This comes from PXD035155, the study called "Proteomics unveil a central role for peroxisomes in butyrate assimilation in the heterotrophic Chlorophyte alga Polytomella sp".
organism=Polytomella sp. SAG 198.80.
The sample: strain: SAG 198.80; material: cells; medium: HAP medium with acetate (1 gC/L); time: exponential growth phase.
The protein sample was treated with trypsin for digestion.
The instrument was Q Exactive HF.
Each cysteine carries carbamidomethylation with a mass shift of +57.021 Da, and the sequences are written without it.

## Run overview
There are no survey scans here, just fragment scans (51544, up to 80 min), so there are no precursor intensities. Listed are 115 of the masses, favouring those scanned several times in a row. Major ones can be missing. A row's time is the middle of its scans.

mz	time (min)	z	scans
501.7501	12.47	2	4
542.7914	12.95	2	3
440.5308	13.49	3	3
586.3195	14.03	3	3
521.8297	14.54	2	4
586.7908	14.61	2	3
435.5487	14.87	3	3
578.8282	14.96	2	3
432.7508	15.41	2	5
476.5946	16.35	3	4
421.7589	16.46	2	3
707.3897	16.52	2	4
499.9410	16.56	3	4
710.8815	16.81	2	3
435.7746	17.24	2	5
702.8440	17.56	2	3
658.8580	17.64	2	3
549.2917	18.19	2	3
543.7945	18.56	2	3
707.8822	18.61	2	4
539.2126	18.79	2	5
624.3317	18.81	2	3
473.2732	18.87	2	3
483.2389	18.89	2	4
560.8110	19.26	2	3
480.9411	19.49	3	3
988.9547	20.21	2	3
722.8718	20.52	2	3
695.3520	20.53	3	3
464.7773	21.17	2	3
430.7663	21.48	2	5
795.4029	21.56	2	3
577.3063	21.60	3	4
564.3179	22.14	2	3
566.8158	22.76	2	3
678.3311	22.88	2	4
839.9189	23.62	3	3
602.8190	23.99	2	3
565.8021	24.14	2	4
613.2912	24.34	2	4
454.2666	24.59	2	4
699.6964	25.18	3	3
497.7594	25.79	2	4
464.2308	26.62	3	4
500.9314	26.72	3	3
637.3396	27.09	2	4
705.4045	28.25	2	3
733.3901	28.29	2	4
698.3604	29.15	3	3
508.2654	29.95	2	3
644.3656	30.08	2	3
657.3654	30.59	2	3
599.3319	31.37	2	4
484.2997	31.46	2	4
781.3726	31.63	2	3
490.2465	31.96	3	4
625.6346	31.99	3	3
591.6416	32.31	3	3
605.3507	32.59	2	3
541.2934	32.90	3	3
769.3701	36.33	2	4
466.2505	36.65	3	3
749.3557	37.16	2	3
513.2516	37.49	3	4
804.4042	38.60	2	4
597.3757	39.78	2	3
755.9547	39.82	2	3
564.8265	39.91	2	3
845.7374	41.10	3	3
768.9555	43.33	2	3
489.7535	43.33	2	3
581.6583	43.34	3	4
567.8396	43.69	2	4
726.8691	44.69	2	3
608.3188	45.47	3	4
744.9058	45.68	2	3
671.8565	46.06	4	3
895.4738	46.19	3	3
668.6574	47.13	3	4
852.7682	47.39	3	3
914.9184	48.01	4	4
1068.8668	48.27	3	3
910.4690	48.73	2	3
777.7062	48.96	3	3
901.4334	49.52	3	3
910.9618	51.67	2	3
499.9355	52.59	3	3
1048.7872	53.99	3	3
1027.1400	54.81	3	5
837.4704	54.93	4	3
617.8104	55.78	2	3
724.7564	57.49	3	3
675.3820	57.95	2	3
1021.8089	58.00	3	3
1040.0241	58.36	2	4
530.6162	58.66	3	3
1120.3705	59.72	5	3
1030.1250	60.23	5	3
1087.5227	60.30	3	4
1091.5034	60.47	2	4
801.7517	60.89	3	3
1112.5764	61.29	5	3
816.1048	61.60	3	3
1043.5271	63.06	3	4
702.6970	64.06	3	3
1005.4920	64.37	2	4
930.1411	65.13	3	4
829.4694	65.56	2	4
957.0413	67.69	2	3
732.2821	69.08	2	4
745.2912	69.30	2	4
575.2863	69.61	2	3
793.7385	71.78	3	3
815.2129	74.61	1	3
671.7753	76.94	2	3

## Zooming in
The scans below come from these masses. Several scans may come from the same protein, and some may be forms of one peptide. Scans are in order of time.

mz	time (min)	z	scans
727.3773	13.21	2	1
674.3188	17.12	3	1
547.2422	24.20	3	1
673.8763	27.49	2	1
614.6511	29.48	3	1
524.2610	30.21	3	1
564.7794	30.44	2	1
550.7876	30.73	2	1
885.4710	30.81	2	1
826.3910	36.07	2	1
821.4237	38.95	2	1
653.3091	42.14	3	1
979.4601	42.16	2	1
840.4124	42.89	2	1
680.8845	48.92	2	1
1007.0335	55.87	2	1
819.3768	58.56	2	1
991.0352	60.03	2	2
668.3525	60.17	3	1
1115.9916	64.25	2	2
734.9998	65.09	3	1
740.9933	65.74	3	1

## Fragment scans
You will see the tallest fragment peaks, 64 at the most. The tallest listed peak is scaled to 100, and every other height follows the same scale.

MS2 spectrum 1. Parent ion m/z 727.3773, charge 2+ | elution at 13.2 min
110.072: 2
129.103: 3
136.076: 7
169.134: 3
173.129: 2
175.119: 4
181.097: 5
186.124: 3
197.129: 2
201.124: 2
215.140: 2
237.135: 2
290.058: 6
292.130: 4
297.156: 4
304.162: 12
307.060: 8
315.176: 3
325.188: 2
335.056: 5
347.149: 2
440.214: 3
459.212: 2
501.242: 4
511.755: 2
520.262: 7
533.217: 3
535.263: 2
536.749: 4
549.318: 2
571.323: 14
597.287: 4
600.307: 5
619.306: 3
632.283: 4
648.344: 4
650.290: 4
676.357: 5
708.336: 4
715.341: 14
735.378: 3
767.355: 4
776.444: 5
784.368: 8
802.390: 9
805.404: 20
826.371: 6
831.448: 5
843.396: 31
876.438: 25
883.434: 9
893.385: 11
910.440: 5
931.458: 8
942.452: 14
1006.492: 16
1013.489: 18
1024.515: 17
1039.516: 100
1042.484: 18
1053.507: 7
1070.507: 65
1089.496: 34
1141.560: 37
Annotated peaks: 110.07 -> imm(H); 175.12 -> y1+; 181.10 -> b2-H2O+; 304.16 -> y2+; 619.31 -> y5+; 648.34 -> b7+; 676.36 -> y13++; 735.38 -> b8+; 805.40 -> y7+; 876.44 -> y8+; 1013.49 -> y9+; 1053.51 -> y10-NH3+; 1070.51 -> y10+; 1141.56 -> y11+
Plausible peptides:
  TPIAGHASVSLDER via the M+1 peak (prob. 99%)

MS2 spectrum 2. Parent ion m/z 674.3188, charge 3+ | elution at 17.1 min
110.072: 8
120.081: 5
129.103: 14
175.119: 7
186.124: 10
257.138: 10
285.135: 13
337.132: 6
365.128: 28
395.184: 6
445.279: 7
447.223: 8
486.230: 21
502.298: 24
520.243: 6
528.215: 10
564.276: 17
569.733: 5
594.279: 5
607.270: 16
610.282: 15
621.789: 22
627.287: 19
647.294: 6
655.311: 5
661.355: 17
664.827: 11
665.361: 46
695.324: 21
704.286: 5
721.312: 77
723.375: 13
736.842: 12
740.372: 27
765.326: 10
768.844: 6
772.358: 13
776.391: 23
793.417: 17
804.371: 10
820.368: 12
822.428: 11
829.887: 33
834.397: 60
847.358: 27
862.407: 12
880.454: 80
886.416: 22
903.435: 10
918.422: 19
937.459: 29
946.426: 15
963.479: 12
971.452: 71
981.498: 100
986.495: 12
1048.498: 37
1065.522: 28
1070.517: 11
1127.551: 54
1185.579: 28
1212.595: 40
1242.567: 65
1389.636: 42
Annotated peaks: 110.07 -> imm(H); 120.08 -> imm(F); 175.12 -> y1+; 186.12 -> b2+; 486.23 -> y8++; 520.24 -> y4+; 564.28 -> y10++; 594.28 -> b11++; 607.27 -> y5+; 621.79 -> y11++; 655.31 -> y17+++; 695.32 -> y12++; 704.29 -> y6-NH3+; 721.31 -> y6+; 736.84 -> y13-CH4SO++; 768.84 -> y13++; 772.36 -> y14-CH4SO++; 804.37 -> y14++; 834.40 -> y7+; 886.42 -> y16-CH4SO++; 918.42 -> y16++; 971.45 -> y8+; 986.50 -> b10-CH4SO+; 1070.52 -> y9+; 1127.55 -> y10+; 1242.57 -> y11+; 1389.64 -> y12+
Plausible peptides:
  GKIDAM[Oxidation]FN[Deamidated]GVHINSTEDR (prob. 99%)

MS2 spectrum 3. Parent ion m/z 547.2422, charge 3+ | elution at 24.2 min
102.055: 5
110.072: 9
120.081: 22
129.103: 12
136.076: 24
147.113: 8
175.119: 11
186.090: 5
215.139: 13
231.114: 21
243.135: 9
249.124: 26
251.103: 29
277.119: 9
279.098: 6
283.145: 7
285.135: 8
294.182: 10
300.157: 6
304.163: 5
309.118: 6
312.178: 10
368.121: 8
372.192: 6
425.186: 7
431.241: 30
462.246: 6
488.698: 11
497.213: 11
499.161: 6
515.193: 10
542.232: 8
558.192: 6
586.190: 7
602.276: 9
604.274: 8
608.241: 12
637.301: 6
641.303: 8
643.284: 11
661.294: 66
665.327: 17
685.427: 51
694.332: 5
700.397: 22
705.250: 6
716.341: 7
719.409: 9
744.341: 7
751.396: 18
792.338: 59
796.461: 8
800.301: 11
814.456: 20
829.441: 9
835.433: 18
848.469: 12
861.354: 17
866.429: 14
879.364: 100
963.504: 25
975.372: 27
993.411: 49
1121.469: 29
Annotated peaks: 102.06 -> a1+; 110.07 -> imm(H); 120.08 -> imm(F); 129.10 -> y1-H2O+; 147.11 -> y1+; 215.14 -> int LE-CO; 243.14 -> int LE; 249.12 -> a2+; 277.12 -> b2+; 285.14 -> int HF; 294.18 -> y2+; 300.16 -> int LEG; 368.12 -> int DDH; 372.19 -> b3-H2O+; 431.24 -> y3+; 488.70 -> y8-NH3++; 497.21 -> y8++; 499.16 -> int MDDH; 515.19 -> int DDHF; 643.28 -> y5-H2O+; 661.29 -> y5+; 792.34 -> y6+; 861.35 -> y7-H2O+; 879.36 -> y7+; 993.41 -> y8+; 1121.47 -> y10+
Plausible peptides:
  EFLEGANSMDDHFK (prob. 99%)

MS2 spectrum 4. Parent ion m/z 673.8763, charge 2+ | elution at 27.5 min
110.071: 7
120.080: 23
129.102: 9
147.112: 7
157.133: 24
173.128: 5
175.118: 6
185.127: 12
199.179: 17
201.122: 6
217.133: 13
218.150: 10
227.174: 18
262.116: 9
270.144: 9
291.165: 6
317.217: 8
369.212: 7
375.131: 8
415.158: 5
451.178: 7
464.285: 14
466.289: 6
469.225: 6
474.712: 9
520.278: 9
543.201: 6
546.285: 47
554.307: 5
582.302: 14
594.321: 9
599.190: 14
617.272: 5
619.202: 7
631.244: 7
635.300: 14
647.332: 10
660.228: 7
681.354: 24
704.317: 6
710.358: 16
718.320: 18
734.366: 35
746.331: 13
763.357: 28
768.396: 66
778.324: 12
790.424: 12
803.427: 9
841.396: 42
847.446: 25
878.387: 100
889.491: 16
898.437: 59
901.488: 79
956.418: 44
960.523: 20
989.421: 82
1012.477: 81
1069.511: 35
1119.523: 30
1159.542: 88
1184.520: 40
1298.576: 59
Annotated peaks: 129.10 -> y1-H2O+; 147.11 -> y1+; 173.13 -> a2+; 201.12 -> b2+; 270.14 -> b3-H2O+; 291.17 -> y3+; 369.21 -> b4-H2O+; 546.29 -> y6+; 647.33 -> y7+; 734.37 -> y8+; 847.45 -> y9+; 960.52 -> y10+
Plausible peptides:
  SLSVILSTPTGSGK (prob. 90%)

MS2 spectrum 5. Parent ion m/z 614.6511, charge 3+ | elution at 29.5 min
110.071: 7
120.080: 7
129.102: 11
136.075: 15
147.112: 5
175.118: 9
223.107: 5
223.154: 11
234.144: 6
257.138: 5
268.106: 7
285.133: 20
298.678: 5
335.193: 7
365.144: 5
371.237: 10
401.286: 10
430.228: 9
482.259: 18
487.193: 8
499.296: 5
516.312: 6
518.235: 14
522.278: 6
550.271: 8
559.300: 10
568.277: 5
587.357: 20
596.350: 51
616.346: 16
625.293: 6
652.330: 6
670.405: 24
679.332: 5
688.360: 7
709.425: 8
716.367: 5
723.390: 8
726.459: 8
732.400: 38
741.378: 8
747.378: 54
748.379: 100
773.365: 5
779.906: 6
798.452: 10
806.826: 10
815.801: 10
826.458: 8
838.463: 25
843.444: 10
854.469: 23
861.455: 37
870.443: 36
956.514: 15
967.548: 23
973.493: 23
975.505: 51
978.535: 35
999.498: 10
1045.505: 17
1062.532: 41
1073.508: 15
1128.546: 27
Annotated peaks: 110.07 -> imm(H); 120.08 -> imm(F); 129.10 -> y1-H2O+; 147.11 -> y1+; 234.14 -> y2+; 257.14 -> a2+; 285.13 -> b2+; 335.19 -> y3+; 482.26 -> y4+; 568.28 -> b5-H2O+; 723.39 -> y6+; 843.44 -> b7+; 999.50 -> y8+; 1128.55 -> y9+
Plausible peptides:
  FHSLTKEEFQIFTSK (prob. 90%)

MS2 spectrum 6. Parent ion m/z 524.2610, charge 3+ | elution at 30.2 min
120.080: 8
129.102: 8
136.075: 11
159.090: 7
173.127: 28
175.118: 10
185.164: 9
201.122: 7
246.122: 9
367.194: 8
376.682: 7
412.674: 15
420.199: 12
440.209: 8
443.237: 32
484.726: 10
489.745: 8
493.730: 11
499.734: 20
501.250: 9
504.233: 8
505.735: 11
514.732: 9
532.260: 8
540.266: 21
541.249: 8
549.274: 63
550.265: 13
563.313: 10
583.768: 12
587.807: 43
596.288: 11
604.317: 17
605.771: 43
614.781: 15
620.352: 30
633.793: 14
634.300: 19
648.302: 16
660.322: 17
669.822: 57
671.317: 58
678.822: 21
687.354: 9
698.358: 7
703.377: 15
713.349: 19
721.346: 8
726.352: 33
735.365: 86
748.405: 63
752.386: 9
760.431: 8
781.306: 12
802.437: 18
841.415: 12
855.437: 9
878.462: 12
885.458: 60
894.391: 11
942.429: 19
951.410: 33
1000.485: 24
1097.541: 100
Annotated peaks: 120.08 -> imm(F); 159.09 -> imm(W); 173.13 -> a2+; 175.12 -> y1+; 201.12 -> b2+; 443.24 -> y7++; 540.27 -> y9-H2O++; 541.25 -> int HQQF; 549.27 -> y9++; 620.35 -> y5+; 748.41 -> y6+; 885.46 -> y7+; 1000.49 -> y8+; 1097.54 -> y9+
Plausible peptides:
  SLSWPDHQQFLGR (prob. 99%)

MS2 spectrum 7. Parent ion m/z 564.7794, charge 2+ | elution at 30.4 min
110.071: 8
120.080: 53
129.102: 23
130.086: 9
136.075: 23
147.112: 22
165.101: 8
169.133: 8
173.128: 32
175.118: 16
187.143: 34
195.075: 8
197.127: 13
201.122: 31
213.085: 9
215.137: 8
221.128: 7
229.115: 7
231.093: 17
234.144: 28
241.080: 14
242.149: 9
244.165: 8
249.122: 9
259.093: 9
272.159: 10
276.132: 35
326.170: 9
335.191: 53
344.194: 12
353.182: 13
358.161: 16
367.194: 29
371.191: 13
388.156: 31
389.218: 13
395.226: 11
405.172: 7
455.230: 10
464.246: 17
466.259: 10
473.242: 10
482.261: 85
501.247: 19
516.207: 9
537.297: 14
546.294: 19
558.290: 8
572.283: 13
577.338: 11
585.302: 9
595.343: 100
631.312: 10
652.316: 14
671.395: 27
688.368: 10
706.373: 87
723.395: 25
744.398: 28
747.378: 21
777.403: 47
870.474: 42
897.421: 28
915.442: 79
Compared with scan 5, the neutral mass is about 713.39 Da lighter. Shared peaks include that scan's y1+, y2+, y3+, y4+ and y6+.
Annotated peaks: 120.08 -> imm(F); 129.10 -> y1-H2O+; 130.09 -> y1-NH3+; 147.11 -> y1+; 221.13 -> int FT-CO; 231.09 -> a2+; 234.14 -> y2+; 241.08 -> b2-H2O+; 242.15 -> int QI; 249.12 -> int FT; 259.09 -> b2+; 276.13 -> int FQ; 335.19 -> y3+; 388.16 -> b3-H2O+; 389.22 -> int FQI; 405.17 -> int EFQ; 464.25 -> y4-H2O+; 482.26 -> y4+; 516.21 -> b4-H2O+; 577.34 -> y5-H2O+; 595.34 -> y5+; 706.37 -> y6-NH3+; 723.40 -> y6+; 870.47 -> y7+
Plausible peptides:
  EEFQIFTSK (prob. 99%)

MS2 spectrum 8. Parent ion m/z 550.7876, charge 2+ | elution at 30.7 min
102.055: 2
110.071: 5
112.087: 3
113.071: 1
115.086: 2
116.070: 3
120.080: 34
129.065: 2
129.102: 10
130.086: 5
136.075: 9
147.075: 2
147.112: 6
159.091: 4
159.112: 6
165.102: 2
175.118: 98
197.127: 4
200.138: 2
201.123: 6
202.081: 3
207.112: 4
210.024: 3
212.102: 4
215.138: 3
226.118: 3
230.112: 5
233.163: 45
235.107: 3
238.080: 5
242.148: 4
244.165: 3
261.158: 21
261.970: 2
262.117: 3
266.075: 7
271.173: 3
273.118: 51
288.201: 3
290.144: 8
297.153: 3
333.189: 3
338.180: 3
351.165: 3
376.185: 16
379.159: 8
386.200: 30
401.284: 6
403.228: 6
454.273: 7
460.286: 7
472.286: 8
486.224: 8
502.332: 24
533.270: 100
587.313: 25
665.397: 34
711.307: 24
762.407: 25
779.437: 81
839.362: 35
Annotated peaks: 112.09 -> imm(R-NH3); 120.08 -> imm(F); 136.08 -> imm(Y); 147.08 -> a2+; 175.12 -> y1+; 271.17 -> y2-NH3+; 288.20 -> y2+; 379.16 -> int NYT; 401.28 -> y3+; 502.33 -> y4+; 665.40 -> y5+; 762.41 -> y6-NH3+; 779.44 -> y6+
Plausible peptides:
  SSFNYTLLR (prob. 99%)

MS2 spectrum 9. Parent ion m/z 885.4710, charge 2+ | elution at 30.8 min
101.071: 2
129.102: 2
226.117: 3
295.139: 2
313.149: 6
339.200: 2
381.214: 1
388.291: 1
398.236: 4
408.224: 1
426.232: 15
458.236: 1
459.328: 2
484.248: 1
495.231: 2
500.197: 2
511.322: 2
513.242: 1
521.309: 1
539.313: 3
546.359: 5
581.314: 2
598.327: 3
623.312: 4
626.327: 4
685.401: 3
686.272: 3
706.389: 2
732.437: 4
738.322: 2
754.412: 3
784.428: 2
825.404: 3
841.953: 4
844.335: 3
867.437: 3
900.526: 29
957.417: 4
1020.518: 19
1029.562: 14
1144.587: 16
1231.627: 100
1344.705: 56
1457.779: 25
Annotated peaks: 101.07 -> imm(Q); 129.10 -> y1-H2O+; 226.12 -> int PQ; 295.14 -> b3-H2O+; 313.15 -> b3+; 339.20 -> int PQL; 388.29 -> y3+; 398.24 -> a4+; 408.22 -> b4-H2O+; 426.23 -> b4+; 458.24 -> int WSAL; 459.33 -> y4+; 511.32 -> a5+; 513.24 -> int PAWSA; 521.31 -> b5-H2O+; 539.31 -> b5+; 546.36 -> y5+; 626.33 -> int PAWSAL; 732.44 -> y6+; 784.43 -> y14-H2O++; 841.95 -> y15++; 900.53 -> y8+; 1029.56 -> y9+; 1144.59 -> y10+; 1231.63 -> y11+; 1344.71 -> y12+; 1457.78 -> y13+
Plausible peptides:
  SPQLISDEPAWSALKK (prob. 99%)

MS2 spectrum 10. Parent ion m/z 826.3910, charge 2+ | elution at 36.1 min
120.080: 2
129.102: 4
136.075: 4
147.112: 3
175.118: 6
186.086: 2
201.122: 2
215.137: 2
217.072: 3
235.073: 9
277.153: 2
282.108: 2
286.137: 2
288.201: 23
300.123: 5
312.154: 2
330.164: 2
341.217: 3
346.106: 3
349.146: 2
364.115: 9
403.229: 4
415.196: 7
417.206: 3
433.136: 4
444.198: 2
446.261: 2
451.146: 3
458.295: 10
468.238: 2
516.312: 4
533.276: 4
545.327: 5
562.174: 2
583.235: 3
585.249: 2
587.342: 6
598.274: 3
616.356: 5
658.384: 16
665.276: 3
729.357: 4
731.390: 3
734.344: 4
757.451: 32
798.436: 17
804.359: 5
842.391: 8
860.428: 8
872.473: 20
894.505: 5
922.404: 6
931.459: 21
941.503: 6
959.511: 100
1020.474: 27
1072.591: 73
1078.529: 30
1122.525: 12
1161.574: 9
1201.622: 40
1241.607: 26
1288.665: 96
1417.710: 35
Annotated peaks: 175.12 -> y1+; 201.12 -> int LS; 235.07 -> b2+; 286.14 -> int DVA; 288.20 -> y2+; 312.15 -> int SEL-H2O; 330.16 -> int SEL; 346.11 -> b3-H2O+; 364.12 -> b3+; 403.23 -> y3+; 433.14 -> b4-H2O+; 451.15 -> b4+; 516.31 -> y4+; 562.17 -> b5-H2O+; 587.34 -> y5+; 658.38 -> y6+; 757.45 -> y7+; 872.47 -> y8+; 941.50 -> y9-H2O+; 959.51 -> y9+; 1072.59 -> y10+; 1288.67 -> y12+; 1417.71 -> y13+
Plausible peptides:
  M[Oxidation]SESELSDVAALDLR (prob. 99%)

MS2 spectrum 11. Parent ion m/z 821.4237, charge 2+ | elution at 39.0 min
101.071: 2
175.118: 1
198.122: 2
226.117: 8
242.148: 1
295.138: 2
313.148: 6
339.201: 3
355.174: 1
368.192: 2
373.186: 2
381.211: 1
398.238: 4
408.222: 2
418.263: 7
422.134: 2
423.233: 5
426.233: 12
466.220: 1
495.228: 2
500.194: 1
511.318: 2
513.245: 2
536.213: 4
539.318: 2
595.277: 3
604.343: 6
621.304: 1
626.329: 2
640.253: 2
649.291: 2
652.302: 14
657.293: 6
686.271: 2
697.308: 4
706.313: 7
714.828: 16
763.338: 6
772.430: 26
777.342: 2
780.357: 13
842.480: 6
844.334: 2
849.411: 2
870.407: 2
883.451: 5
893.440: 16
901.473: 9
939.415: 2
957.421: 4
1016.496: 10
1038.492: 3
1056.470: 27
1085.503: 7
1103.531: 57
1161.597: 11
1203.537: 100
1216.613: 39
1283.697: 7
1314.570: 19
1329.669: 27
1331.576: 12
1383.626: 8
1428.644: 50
Against scan 9, this peptide measures about 128.09 Da lighter. Recurring here: that scan's b3+, b4+ and b5+. Moved by the same mass: that scan's y5+ to 418.26 (y4+ here), y6+ to 604.34 (y5+ here), y8+ to 772.43 (y7+ here), y9+ to 901.47 (y8+ here), y10+ to 1016.50 (y9+ here).
Annotated peaks: 101.07 -> imm(Q); 295.14 -> b3-H2O+; 313.15 -> b3+; 339.20 -> int PQL; 355.17 -> int PAW; 398.24 -> a4+; 408.22 -> b4-H2O+; 418.26 -> y4+; 426.23 -> b4+; 511.32 -> a5+; 513.25 -> int PAWSA; 539.32 -> b5+; 604.34 -> y5+; 626.33 -> int PAWSAL; 772.43 -> y7+; 870.41 -> b8+; 901.47 -> y8+; 1016.50 -> y9+; 1103.53 -> y10+; 1216.61 -> y11+
Plausible peptides:
  SPQLISDEPAWSALK (prob. 99%)

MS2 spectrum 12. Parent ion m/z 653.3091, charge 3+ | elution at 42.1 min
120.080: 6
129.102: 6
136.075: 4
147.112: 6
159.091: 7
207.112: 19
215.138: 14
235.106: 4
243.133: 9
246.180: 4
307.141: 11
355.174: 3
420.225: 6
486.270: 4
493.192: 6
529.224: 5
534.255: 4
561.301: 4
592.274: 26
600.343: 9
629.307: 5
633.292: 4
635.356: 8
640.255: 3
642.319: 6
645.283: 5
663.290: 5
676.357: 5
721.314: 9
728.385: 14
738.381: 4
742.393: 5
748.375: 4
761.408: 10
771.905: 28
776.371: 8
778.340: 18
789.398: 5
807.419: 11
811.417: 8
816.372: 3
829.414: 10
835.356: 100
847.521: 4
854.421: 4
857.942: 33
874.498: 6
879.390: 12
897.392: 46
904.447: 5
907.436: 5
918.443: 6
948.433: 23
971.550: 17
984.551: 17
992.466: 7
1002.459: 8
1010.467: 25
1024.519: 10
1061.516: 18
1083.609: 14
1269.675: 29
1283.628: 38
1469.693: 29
Annotated peaks: 120.08 -> imm(F); 129.10 -> y1-H2O+; 147.11 -> y1+; 207.11 -> a2+; 215.14 -> int EL-CO; 235.11 -> b2+; 243.13 -> int EL; 307.14 -> y2+; 420.23 -> y3+; 493.19 -> b4+; 534.26 -> int EEFK; 592.27 -> y5+; 640.26 -> b5+; 721.31 -> y6+; 778.34 -> y7+; 835.36 -> y8+; 879.39 -> b7-H2O+; 897.39 -> b7+; 948.43 -> y9+; 992.47 -> b8-H2O+; 1010.47 -> b8+; 1061.52 -> y10+
Plausible peptides:
  SFEEFKELIGGEGDLCK (prob. 99%)

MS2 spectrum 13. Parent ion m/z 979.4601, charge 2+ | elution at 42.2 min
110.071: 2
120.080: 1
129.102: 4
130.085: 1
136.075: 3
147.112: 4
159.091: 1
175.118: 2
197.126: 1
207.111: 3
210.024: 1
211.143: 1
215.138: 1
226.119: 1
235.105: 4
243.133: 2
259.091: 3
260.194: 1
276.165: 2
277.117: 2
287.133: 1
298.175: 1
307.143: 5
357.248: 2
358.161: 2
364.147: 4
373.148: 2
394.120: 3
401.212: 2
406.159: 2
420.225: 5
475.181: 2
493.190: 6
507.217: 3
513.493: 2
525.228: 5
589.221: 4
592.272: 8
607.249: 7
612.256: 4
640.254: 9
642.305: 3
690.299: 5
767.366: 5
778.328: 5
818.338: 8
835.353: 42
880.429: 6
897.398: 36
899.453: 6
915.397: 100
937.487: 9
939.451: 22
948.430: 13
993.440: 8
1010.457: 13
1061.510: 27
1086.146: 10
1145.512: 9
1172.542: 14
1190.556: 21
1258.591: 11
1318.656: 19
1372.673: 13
The same neutral mass as scan 12, in a different charge state and at about the same time. Recurring here: scan 12's y1+, y2+, y3+, y5+, y7+, y8+, y9+ and y10+.
Annotated peaks: 120.08 -> imm(F); 129.10 -> y1-H2O+; 130.09 -> y1-NH3+; 147.11 -> y1+; 207.11 -> a2+; 215.14 -> int EL-CO; 235.11 -> b2+; 243.13 -> int EL; 259.09 -> int EE; 277.12 -> int FE; 307.14 -> y2+; 364.15 -> b3+; 406.16 -> int FEE; 420.23 -> y3+; 475.18 -> b4-H2O+; 493.19 -> b4+; 592.27 -> y5+; 612.26 -> a5+; 640.25 -> b5+; 778.33 -> y7+; 818.34 -> y8-NH3+; 835.35 -> y8+; 897.40 -> b7+; 948.43 -> y9+; 993.44 -> b8-NH3+; 1010.46 -> b8+; 1061.51 -> y10+; 1172.54 -> y11-H2O+; 1190.56 -> y11+; 1318.66 -> y12+
Plausible peptides:
  SFEEFKELIGGEGDLCK (prob. 99%)

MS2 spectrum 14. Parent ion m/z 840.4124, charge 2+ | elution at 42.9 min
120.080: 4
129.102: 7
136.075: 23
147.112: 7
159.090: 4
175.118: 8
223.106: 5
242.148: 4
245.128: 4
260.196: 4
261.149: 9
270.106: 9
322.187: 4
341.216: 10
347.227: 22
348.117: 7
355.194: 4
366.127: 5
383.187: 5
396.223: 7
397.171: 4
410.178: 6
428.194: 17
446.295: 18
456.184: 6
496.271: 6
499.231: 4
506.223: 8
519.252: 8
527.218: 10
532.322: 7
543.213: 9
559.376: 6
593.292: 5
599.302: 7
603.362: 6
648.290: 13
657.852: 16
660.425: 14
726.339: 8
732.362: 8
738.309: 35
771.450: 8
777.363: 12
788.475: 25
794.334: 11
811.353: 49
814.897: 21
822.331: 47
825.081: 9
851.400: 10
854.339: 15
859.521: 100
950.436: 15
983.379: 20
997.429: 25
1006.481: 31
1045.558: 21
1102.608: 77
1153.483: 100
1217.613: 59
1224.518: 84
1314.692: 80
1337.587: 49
Annotated peaks: 129.10 -> y1-H2O+; 136.08 -> imm(Y); 147.11 -> y1+; 159.09 -> imm(W); 223.11 -> a2+; 260.20 -> y2+; 270.11 -> int PDG; 347.23 -> y3+; 348.12 -> b3-H2O+; 366.13 -> b3+; 446.30 -> y4+; 456.18 -> int PDGW; 527.22 -> int PDGWA; 559.38 -> y5+; 657.85 -> y12++; 660.43 -> y6+; 771.45 -> y7-NH3+; 788.48 -> y7+; 859.52 -> y8+; 1102.61 -> y10+; 1314.69 -> y12+
Plausible peptides:
  YSDPDGWAQTIVSIK (prob. 99%)

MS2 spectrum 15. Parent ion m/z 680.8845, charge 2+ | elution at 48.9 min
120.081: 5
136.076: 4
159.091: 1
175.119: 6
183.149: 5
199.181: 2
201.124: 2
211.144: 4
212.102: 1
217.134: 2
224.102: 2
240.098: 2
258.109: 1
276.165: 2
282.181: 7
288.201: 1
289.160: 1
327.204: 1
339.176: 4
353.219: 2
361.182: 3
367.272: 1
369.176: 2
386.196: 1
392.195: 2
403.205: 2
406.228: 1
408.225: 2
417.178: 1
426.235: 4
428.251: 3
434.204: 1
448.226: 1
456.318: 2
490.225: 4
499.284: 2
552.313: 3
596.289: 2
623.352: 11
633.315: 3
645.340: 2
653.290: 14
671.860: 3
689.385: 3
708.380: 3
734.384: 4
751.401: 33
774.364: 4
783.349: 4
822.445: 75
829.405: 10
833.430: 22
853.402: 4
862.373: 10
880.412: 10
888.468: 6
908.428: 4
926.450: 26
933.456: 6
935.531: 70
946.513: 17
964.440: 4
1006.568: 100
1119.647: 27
Annotated peaks: 136.08 -> imm(Y); 175.12 -> y1+; 183.15 -> int PL-CO; 211.14 -> int PL; 224.10 -> b3-H2O+; 276.17 -> y2+; 282.18 -> int PLA; 408.23 -> b5-H2O+; 426.24 -> b5+; 434.20 -> int AQAY; 552.31 -> y4+; 623.35 -> y5+; 734.38 -> y6-NH3+; 751.40 -> y6+; 822.45 -> y7+; 935.53 -> y8+; 1006.57 -> y9+; 1119.65 -> y10+
Plausible peptides:
  GSPLALAQAYLTR (prob. 99%)
Probable second peptide in the scan: GKELADEFNIPFFETSAK [z=3] - 406.23 -> y4+; 428.25 -> b4+; 499.28 -> b5+; 829.41 -> y7+

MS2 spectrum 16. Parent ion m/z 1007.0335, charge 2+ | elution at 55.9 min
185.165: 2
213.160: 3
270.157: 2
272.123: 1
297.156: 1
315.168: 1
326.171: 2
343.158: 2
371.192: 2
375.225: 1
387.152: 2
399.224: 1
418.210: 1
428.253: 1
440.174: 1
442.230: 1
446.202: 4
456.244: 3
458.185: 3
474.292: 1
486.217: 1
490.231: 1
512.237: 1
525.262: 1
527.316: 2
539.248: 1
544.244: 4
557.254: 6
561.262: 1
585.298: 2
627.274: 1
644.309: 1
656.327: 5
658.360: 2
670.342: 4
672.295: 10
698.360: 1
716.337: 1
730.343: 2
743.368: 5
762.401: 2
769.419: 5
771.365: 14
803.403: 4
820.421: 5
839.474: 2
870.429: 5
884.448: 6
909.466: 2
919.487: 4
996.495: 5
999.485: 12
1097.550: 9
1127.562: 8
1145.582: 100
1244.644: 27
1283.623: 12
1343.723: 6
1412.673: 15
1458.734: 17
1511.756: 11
Annotated peaks: 185.17 -> a2+; 213.16 -> b2+; 272.12 -> int DGV; 326.17 -> int VPE; 343.16 -> int VADG; 371.19 -> int GVDV; 375.23 -> y3+; 387.15 -> int DGVD; 399.22 -> b4+; 428.25 -> a5+; 446.20 -> int VW[Dioxidation]Q; 456.24 -> b5+; 474.29 -> y4+; 670.34 -> b7+; 672.30 -> int PEVW[Dioxidation]Q; 769.42 -> b8+; 771.37 -> int PEVW[Dioxidation]QV; 803.40 -> y6-NH3+; 820.42 -> y6+; 919.49 -> y7+; 1127.56 -> y9-H2O+; 1145.58 -> y9+; 1244.64 -> y10+; 1343.72 -> y11+; 1458.73 -> y12+
Plausible peptides:
  IVADGVDVVPEVW[Dioxidation]QVLDK (prob. 90%)

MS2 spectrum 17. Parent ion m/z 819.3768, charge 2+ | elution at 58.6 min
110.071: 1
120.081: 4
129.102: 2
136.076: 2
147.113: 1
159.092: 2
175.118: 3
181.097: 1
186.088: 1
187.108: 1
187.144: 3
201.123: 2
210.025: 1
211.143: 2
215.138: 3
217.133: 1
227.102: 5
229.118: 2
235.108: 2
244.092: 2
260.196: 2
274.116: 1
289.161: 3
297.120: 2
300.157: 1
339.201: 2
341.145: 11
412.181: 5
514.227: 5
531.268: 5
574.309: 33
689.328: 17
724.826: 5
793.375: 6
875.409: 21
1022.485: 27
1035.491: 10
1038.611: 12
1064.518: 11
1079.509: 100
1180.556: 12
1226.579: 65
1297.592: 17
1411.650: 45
Annotated peaks: 120.08 -> imm(F); 159.09 -> imm(W); 175.12 -> y1+; 186.09 -> int NA; 227.10 -> b2+; 244.09 -> int EN; 289.16 -> y3+; 341.15 -> b3+; 412.18 -> b4+; 574.31 -> y5+; 689.33 -> y6+; 875.41 -> y7+; 1022.49 -> y8+; 1079.51 -> y9+; 1226.58 -> y10+; 1297.59 -> y11+; 1411.65 -> y12+
Plausible peptides:
  PENAFGFWDWVGGR (prob. 99%)

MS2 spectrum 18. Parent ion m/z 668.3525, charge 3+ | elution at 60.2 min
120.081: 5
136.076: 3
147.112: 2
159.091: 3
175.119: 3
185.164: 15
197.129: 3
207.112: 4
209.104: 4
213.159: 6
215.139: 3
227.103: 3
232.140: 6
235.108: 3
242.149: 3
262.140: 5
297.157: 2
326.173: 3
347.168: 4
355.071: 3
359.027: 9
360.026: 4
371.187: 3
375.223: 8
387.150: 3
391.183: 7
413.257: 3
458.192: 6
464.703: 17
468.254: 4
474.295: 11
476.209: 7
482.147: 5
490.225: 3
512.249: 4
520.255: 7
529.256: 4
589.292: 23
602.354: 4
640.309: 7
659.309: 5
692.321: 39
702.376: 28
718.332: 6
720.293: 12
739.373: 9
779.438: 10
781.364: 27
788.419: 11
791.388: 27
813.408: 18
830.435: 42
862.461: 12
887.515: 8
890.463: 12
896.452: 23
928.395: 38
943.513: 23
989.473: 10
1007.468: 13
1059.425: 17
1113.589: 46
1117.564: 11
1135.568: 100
Against scan 16, this peptide measures about 10.02 Da lighter. Shared peaks include that scan's b2+, y3+ and y4+.
Annotated peaks: 147.11 -> y1+; 159.09 -> imm(W); 185.16 -> a2+; 213.16 -> b2+; 262.14 -> y2+; 326.17 -> int VPE; 375.22 -> y3+; 474.30 -> y4+; 512.25 -> int PEVW; 602.35 -> y5+; 640.31 -> int PEVWQ; 692.32 -> b7+; 739.37 -> int PEVWQV; 788.42 -> y6+; 791.39 -> b8+; 862.46 -> a9+; 890.46 -> b9+; 1113.59 -> y9+
Plausible peptides:
  IVADGVDVVPEVWQVLDK plus a sodium ion in place of a proton (+21.982 Da), site not determined (prob. 90%)

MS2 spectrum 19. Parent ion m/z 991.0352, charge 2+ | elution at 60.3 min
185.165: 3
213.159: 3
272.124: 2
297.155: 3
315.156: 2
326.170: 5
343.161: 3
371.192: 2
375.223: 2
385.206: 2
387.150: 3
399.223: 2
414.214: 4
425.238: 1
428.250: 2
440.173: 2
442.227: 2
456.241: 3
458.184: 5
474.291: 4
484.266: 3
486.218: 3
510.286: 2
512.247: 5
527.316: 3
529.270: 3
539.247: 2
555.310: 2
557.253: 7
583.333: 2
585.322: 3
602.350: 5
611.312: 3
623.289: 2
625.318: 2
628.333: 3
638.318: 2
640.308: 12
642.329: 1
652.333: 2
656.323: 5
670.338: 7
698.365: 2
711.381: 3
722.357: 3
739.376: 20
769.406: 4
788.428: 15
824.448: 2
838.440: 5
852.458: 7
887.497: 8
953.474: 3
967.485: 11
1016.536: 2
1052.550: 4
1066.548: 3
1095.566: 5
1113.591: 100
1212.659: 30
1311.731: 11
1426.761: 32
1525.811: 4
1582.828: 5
Relative to scan 18, the neutral mass is about 21.98 Da lighter. Recurring here: that scan's b2+, y3+, y4+, y5+, y6+ and y9+. Shifted by that mass: scan 18's b7+ to 670.34, b8+ to 769.41.
Annotated peaks: 185.17 -> a2+; 213.16 -> b2+; 272.12 -> int DGV; 326.17 -> int VPE; 343.16 -> int VADG; 371.19 -> int GVDV; 375.22 -> y3+; 387.15 -> int DGVD; 399.22 -> b4+; 414.21 -> int VWQ; 425.24 -> int VVPE; 428.25 -> a5+; 456.24 -> b5+; 474.29 -> y4+; 512.25 -> int PEVW; 527.32 -> a6+; 555.31 -> b6+; 585.32 -> y5-NH3+; 602.35 -> y5+; 640.31 -> int PEVWQ; 652.33 -> b7-H2O+; 670.34 -> b7+; 739.38 -> int PEVWQV; 769.41 -> b8+; 788.43 -> y6+; 887.50 -> y7+; 1016.54 -> y8+; 1113.59 -> y9+; 1212.66 -> y10+; 1311.73 -> y11+; 1426.76 -> y12+; 1525.81 -> y13+
Plausible peptides:
  IVADGVDVVPEVWQVLDK (prob. 99%)

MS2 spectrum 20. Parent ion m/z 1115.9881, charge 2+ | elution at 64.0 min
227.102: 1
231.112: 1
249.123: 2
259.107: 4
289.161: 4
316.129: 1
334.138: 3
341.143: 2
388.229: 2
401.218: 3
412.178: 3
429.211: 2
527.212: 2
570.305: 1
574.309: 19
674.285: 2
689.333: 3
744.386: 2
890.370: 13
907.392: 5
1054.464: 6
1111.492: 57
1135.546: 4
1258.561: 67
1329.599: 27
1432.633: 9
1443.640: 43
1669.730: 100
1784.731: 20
Against scan 17, the neutral mass is about 593.22 Da heavier. Shared peaks include that scan's y3+, y5+ and y6+.
Annotated peaks: 227.10 -> int PE; 249.12 -> a2+; 259.11 -> b2-H2O+; 289.16 -> y3+; 316.13 -> b3-H2O+; 334.14 -> b3+; 341.14 -> int PEN; 388.23 -> y4+; 412.18 -> int PENA; 429.21 -> b4-H2O+; 574.31 -> y5+; 689.33 -> y6+; 890.37 -> y7-NH3+; 907.39 -> y7+; 1054.46 -> y8+; 1111.49 -> y9+; 1258.56 -> y10+; 1329.60 -> y11+; 1443.64 -> y12+; 1669.73 -> y14+
Plausible peptides:
  EFGIDPENAFGFW[Dioxidation]DWVGGR (prob. 90%)

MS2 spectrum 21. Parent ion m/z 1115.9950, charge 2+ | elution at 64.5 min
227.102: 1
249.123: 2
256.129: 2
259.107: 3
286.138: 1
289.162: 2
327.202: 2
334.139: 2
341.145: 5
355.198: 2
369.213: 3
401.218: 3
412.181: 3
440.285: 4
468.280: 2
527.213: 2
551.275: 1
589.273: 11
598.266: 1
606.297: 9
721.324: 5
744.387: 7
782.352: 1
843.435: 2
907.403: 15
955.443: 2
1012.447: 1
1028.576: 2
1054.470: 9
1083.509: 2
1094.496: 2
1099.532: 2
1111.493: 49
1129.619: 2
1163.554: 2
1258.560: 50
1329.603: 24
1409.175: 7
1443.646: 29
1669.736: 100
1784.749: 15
The same precursor as scan 20. A modification may sit on another residue here, which would move the fragments between the two sites. Recurring here: scan 20's y3+, y7+, y8+, y9+, y10+, y11+, y12+ and y14+.
Annotated peaks: 227.10 -> int PE; 249.12 -> a2+; 259.11 -> b2-H2O+; 286.14 -> int GID; 289.16 -> y3+; 334.14 -> b3+; 341.15 -> int PEN; 412.18 -> int PENA; 589.27 -> y5-NH3+; 606.30 -> y5+; 721.32 -> y6+; 907.40 -> y7+; 1054.47 -> y8+; 1111.49 -> y9+; 1258.56 -> y10+; 1329.60 -> y11+; 1443.65 -> y12+; 1669.74 -> y14+; 1784.75 -> y15+
Plausible peptides:
  EFGIDPENAFGFWDW[Dioxidation]VGGR (prob. 90%)

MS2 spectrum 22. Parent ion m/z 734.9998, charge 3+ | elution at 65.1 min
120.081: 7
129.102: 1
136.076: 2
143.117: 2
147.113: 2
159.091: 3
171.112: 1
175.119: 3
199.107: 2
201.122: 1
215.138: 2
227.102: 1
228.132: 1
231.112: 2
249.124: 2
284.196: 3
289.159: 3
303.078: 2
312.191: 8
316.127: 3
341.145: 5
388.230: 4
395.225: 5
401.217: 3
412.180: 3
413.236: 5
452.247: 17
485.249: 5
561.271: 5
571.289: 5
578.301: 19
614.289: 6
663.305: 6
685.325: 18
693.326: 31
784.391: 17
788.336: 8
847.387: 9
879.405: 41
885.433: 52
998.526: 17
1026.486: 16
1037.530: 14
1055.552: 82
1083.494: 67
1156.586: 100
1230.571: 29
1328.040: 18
Compared with scan 20, this peptide measures about 27.98 Da lighter. Shared peaks include that scan's y3+ and y4+. Moved by the same mass: that scan's y7+ to 879.41, y8+ to 1026.49, y9+ to 1083.49, y10+ to 1230.57.
Annotated peaks: 120.08 -> imm(F); 159.09 -> imm(W); 175.12 -> y1+; 249.12 -> a2+; 289.16 -> y3+; 316.13 -> b3-H2O+; 341.15 -> int PEN; 388.23 -> y4+; 412.18 -> int PENA; 561.27 -> y5-NH3+; 578.30 -> y5+; 693.33 -> y6+; 788.34 -> b7+; 879.41 -> y7+; 1026.49 -> y8+; 1083.49 -> y9+; 1230.57 -> y10+
Plausible peptides:
  EFGIDPENAFGFWDW[Trp->Kynurenin]VGGR (prob. 90%)

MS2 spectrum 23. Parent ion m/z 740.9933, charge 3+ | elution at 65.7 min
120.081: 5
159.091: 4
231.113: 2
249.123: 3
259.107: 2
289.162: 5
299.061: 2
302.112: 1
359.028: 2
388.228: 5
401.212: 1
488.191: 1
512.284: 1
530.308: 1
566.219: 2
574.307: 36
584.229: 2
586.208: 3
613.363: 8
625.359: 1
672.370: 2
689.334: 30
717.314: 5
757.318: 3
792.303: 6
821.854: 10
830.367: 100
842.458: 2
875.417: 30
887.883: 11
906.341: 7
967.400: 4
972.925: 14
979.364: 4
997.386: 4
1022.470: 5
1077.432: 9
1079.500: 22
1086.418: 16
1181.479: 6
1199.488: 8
Compared with scan 20, this peptide measures about 10.00 Da lighter. The peaks in common include scan 20's y3+, y4+, y5+ and y6+.
Annotated peaks: 120.08 -> imm(F); 159.09 -> imm(W); 249.12 -> a2+; 259.11 -> b2-H2O+; 289.16 -> y3+; 302.11 -> int WD; 388.23 -> y4+; 488.19 -> int WDW; 574.31 -> y5+; 689.33 -> y6+; 792.30 -> b7-H2O+; 821.85 -> y14-NH3++; 830.37 -> y14++; 875.42 -> y7+; 887.88 -> y15++; 972.93 -> y17++; 1022.47 -> y8+; 1079.50 -> y9+; 1181.48 -> b11-H2O+; 1199.49 -> b11+
Plausible peptides:
  EFGIDPENAFGFWDWVGGR plus a sodium ion in place of a proton (+21.982 Da), site not determined (prob. 90%)

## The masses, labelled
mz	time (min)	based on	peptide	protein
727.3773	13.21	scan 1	TPIAGHASVSLDER via the M+1 peak	hydroxymethylbilane synthase (A0A7S0UVE4)
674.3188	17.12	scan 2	GKIDAM[Oxidation]FN[Deamidated]GVHINSTEDR	Glucose-6-phosphate isomerase (A0A7S0V6I9)
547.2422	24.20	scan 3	EFLEGANSMDDHFK	Glucose-6-phosphate isomerase (A0A7S0V6I9)
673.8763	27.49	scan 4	SLSVILSTPTGSGK	Uncharacterized protein (A0A7S0VPD8)
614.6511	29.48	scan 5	FHSLTKEEFQIFTSK	Uncharacterized protein (A0A7S0VPD8)
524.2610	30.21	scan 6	SLSWPDHQQFLGR	Uncharacterized protein (A0A7S0VPD8)
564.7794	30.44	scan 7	EEFQIFTSK	Uncharacterized protein (A0A7S0VPD8)
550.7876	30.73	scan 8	SSFNYTLLR	Uncharacterized protein (A0A7S0VPD8)
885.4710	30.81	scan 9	SPQLISDEPAWSALKK	Glucose-6-phosphate isomerase (A0A7S0V6I9)
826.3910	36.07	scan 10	M[Oxidation]SESELSDVAALDLR	Uncharacterized protein (A0A7S0VPD8)
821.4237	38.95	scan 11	SPQLISDEPAWSALK	Glucose-6-phosphate isomerase (A0A7S0V6I9)
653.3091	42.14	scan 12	SFEEFKELIGGEGDLCK	Uncharacterized protein (A0A7S0VPD8)
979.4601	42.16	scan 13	SFEEFKELIGGEGDLCK	Uncharacterized protein (A0A7S0VPD8)
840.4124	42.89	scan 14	YSDPDGWAQTIVSIK	Uncharacterized protein (A0A7S0VPD8)
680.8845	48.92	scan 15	GSPLALAQAYLTR	hydroxymethylbilane synthase (A0A7S0UVE4)
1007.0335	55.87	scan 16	IVADGVDVVPEVW[Dioxidation]QVLDK	Glucose-6-phosphate isomerase (A0A7S0V6I9)
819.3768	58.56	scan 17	PENAFGFWDWVGGR	Glucose-6-phosphate isomerase (A0A7S0V6I9)
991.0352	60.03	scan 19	IVADGVDVVPEVWQVLDK	Glucose-6-phosphate isomerase (A0A7S0V6I9)
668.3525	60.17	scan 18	IVADGVDVVPEVWQVLDK, carrying a sodium ion in place of a proton (+21.982 Da) at an undetermined site	Glucose-6-phosphate isomerase (A0A7S0V6I9)
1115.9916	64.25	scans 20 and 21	EFGIDPENAFGFW[Dioxidation]DWVGGR	Glucose-6-phosphate isomerase (A0A7S0V6I9)
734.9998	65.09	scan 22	EFGIDPENAFGFWDW[Trp->Kynurenin]VGGR	Glucose-6-phosphate isomerase (A0A7S0V6I9)
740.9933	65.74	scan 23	EFGIDPENAFGFWDWVGGR and a sodium ion in place of a proton (+21.982 Da), position not fixed by the fragments	Glucose-6-phosphate isomerase (A0A7S0V6I9)

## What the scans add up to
- Scans 1 and 15: 2 peptides of hydroxymethylbilane synthase (PPAR00522_LOCUS5837, A0A7S0UVE4, Polytomella parva). These scans cover residues 57-69 and 293-306 of its 365 residues.
- Scans 2, 3, 9, 11, 16, 17, 18, 19, 20, 21, 22 and 23: 7 peptides of Glucose-6-phosphate isomerase (PPAR00522_LOCUS15569, A0A7S0V6I9, Polytomella parva). These scans cover residues 67-82, 140-157, 172-189, 320-338 and 361-374 of its 637 residues.
- Scans 4, 5, 6, 7, 8, 10, 12, 13 and 14: 8 peptides of Uncharacterized protein (PPAR00522_LOCUS18889, A0A7S0VPD8, Polytomella parva). These scans cover residues 40-48, 132-145, 383-399, 423-437, 447-461, 529-543 and 678-690 of its 732 residues.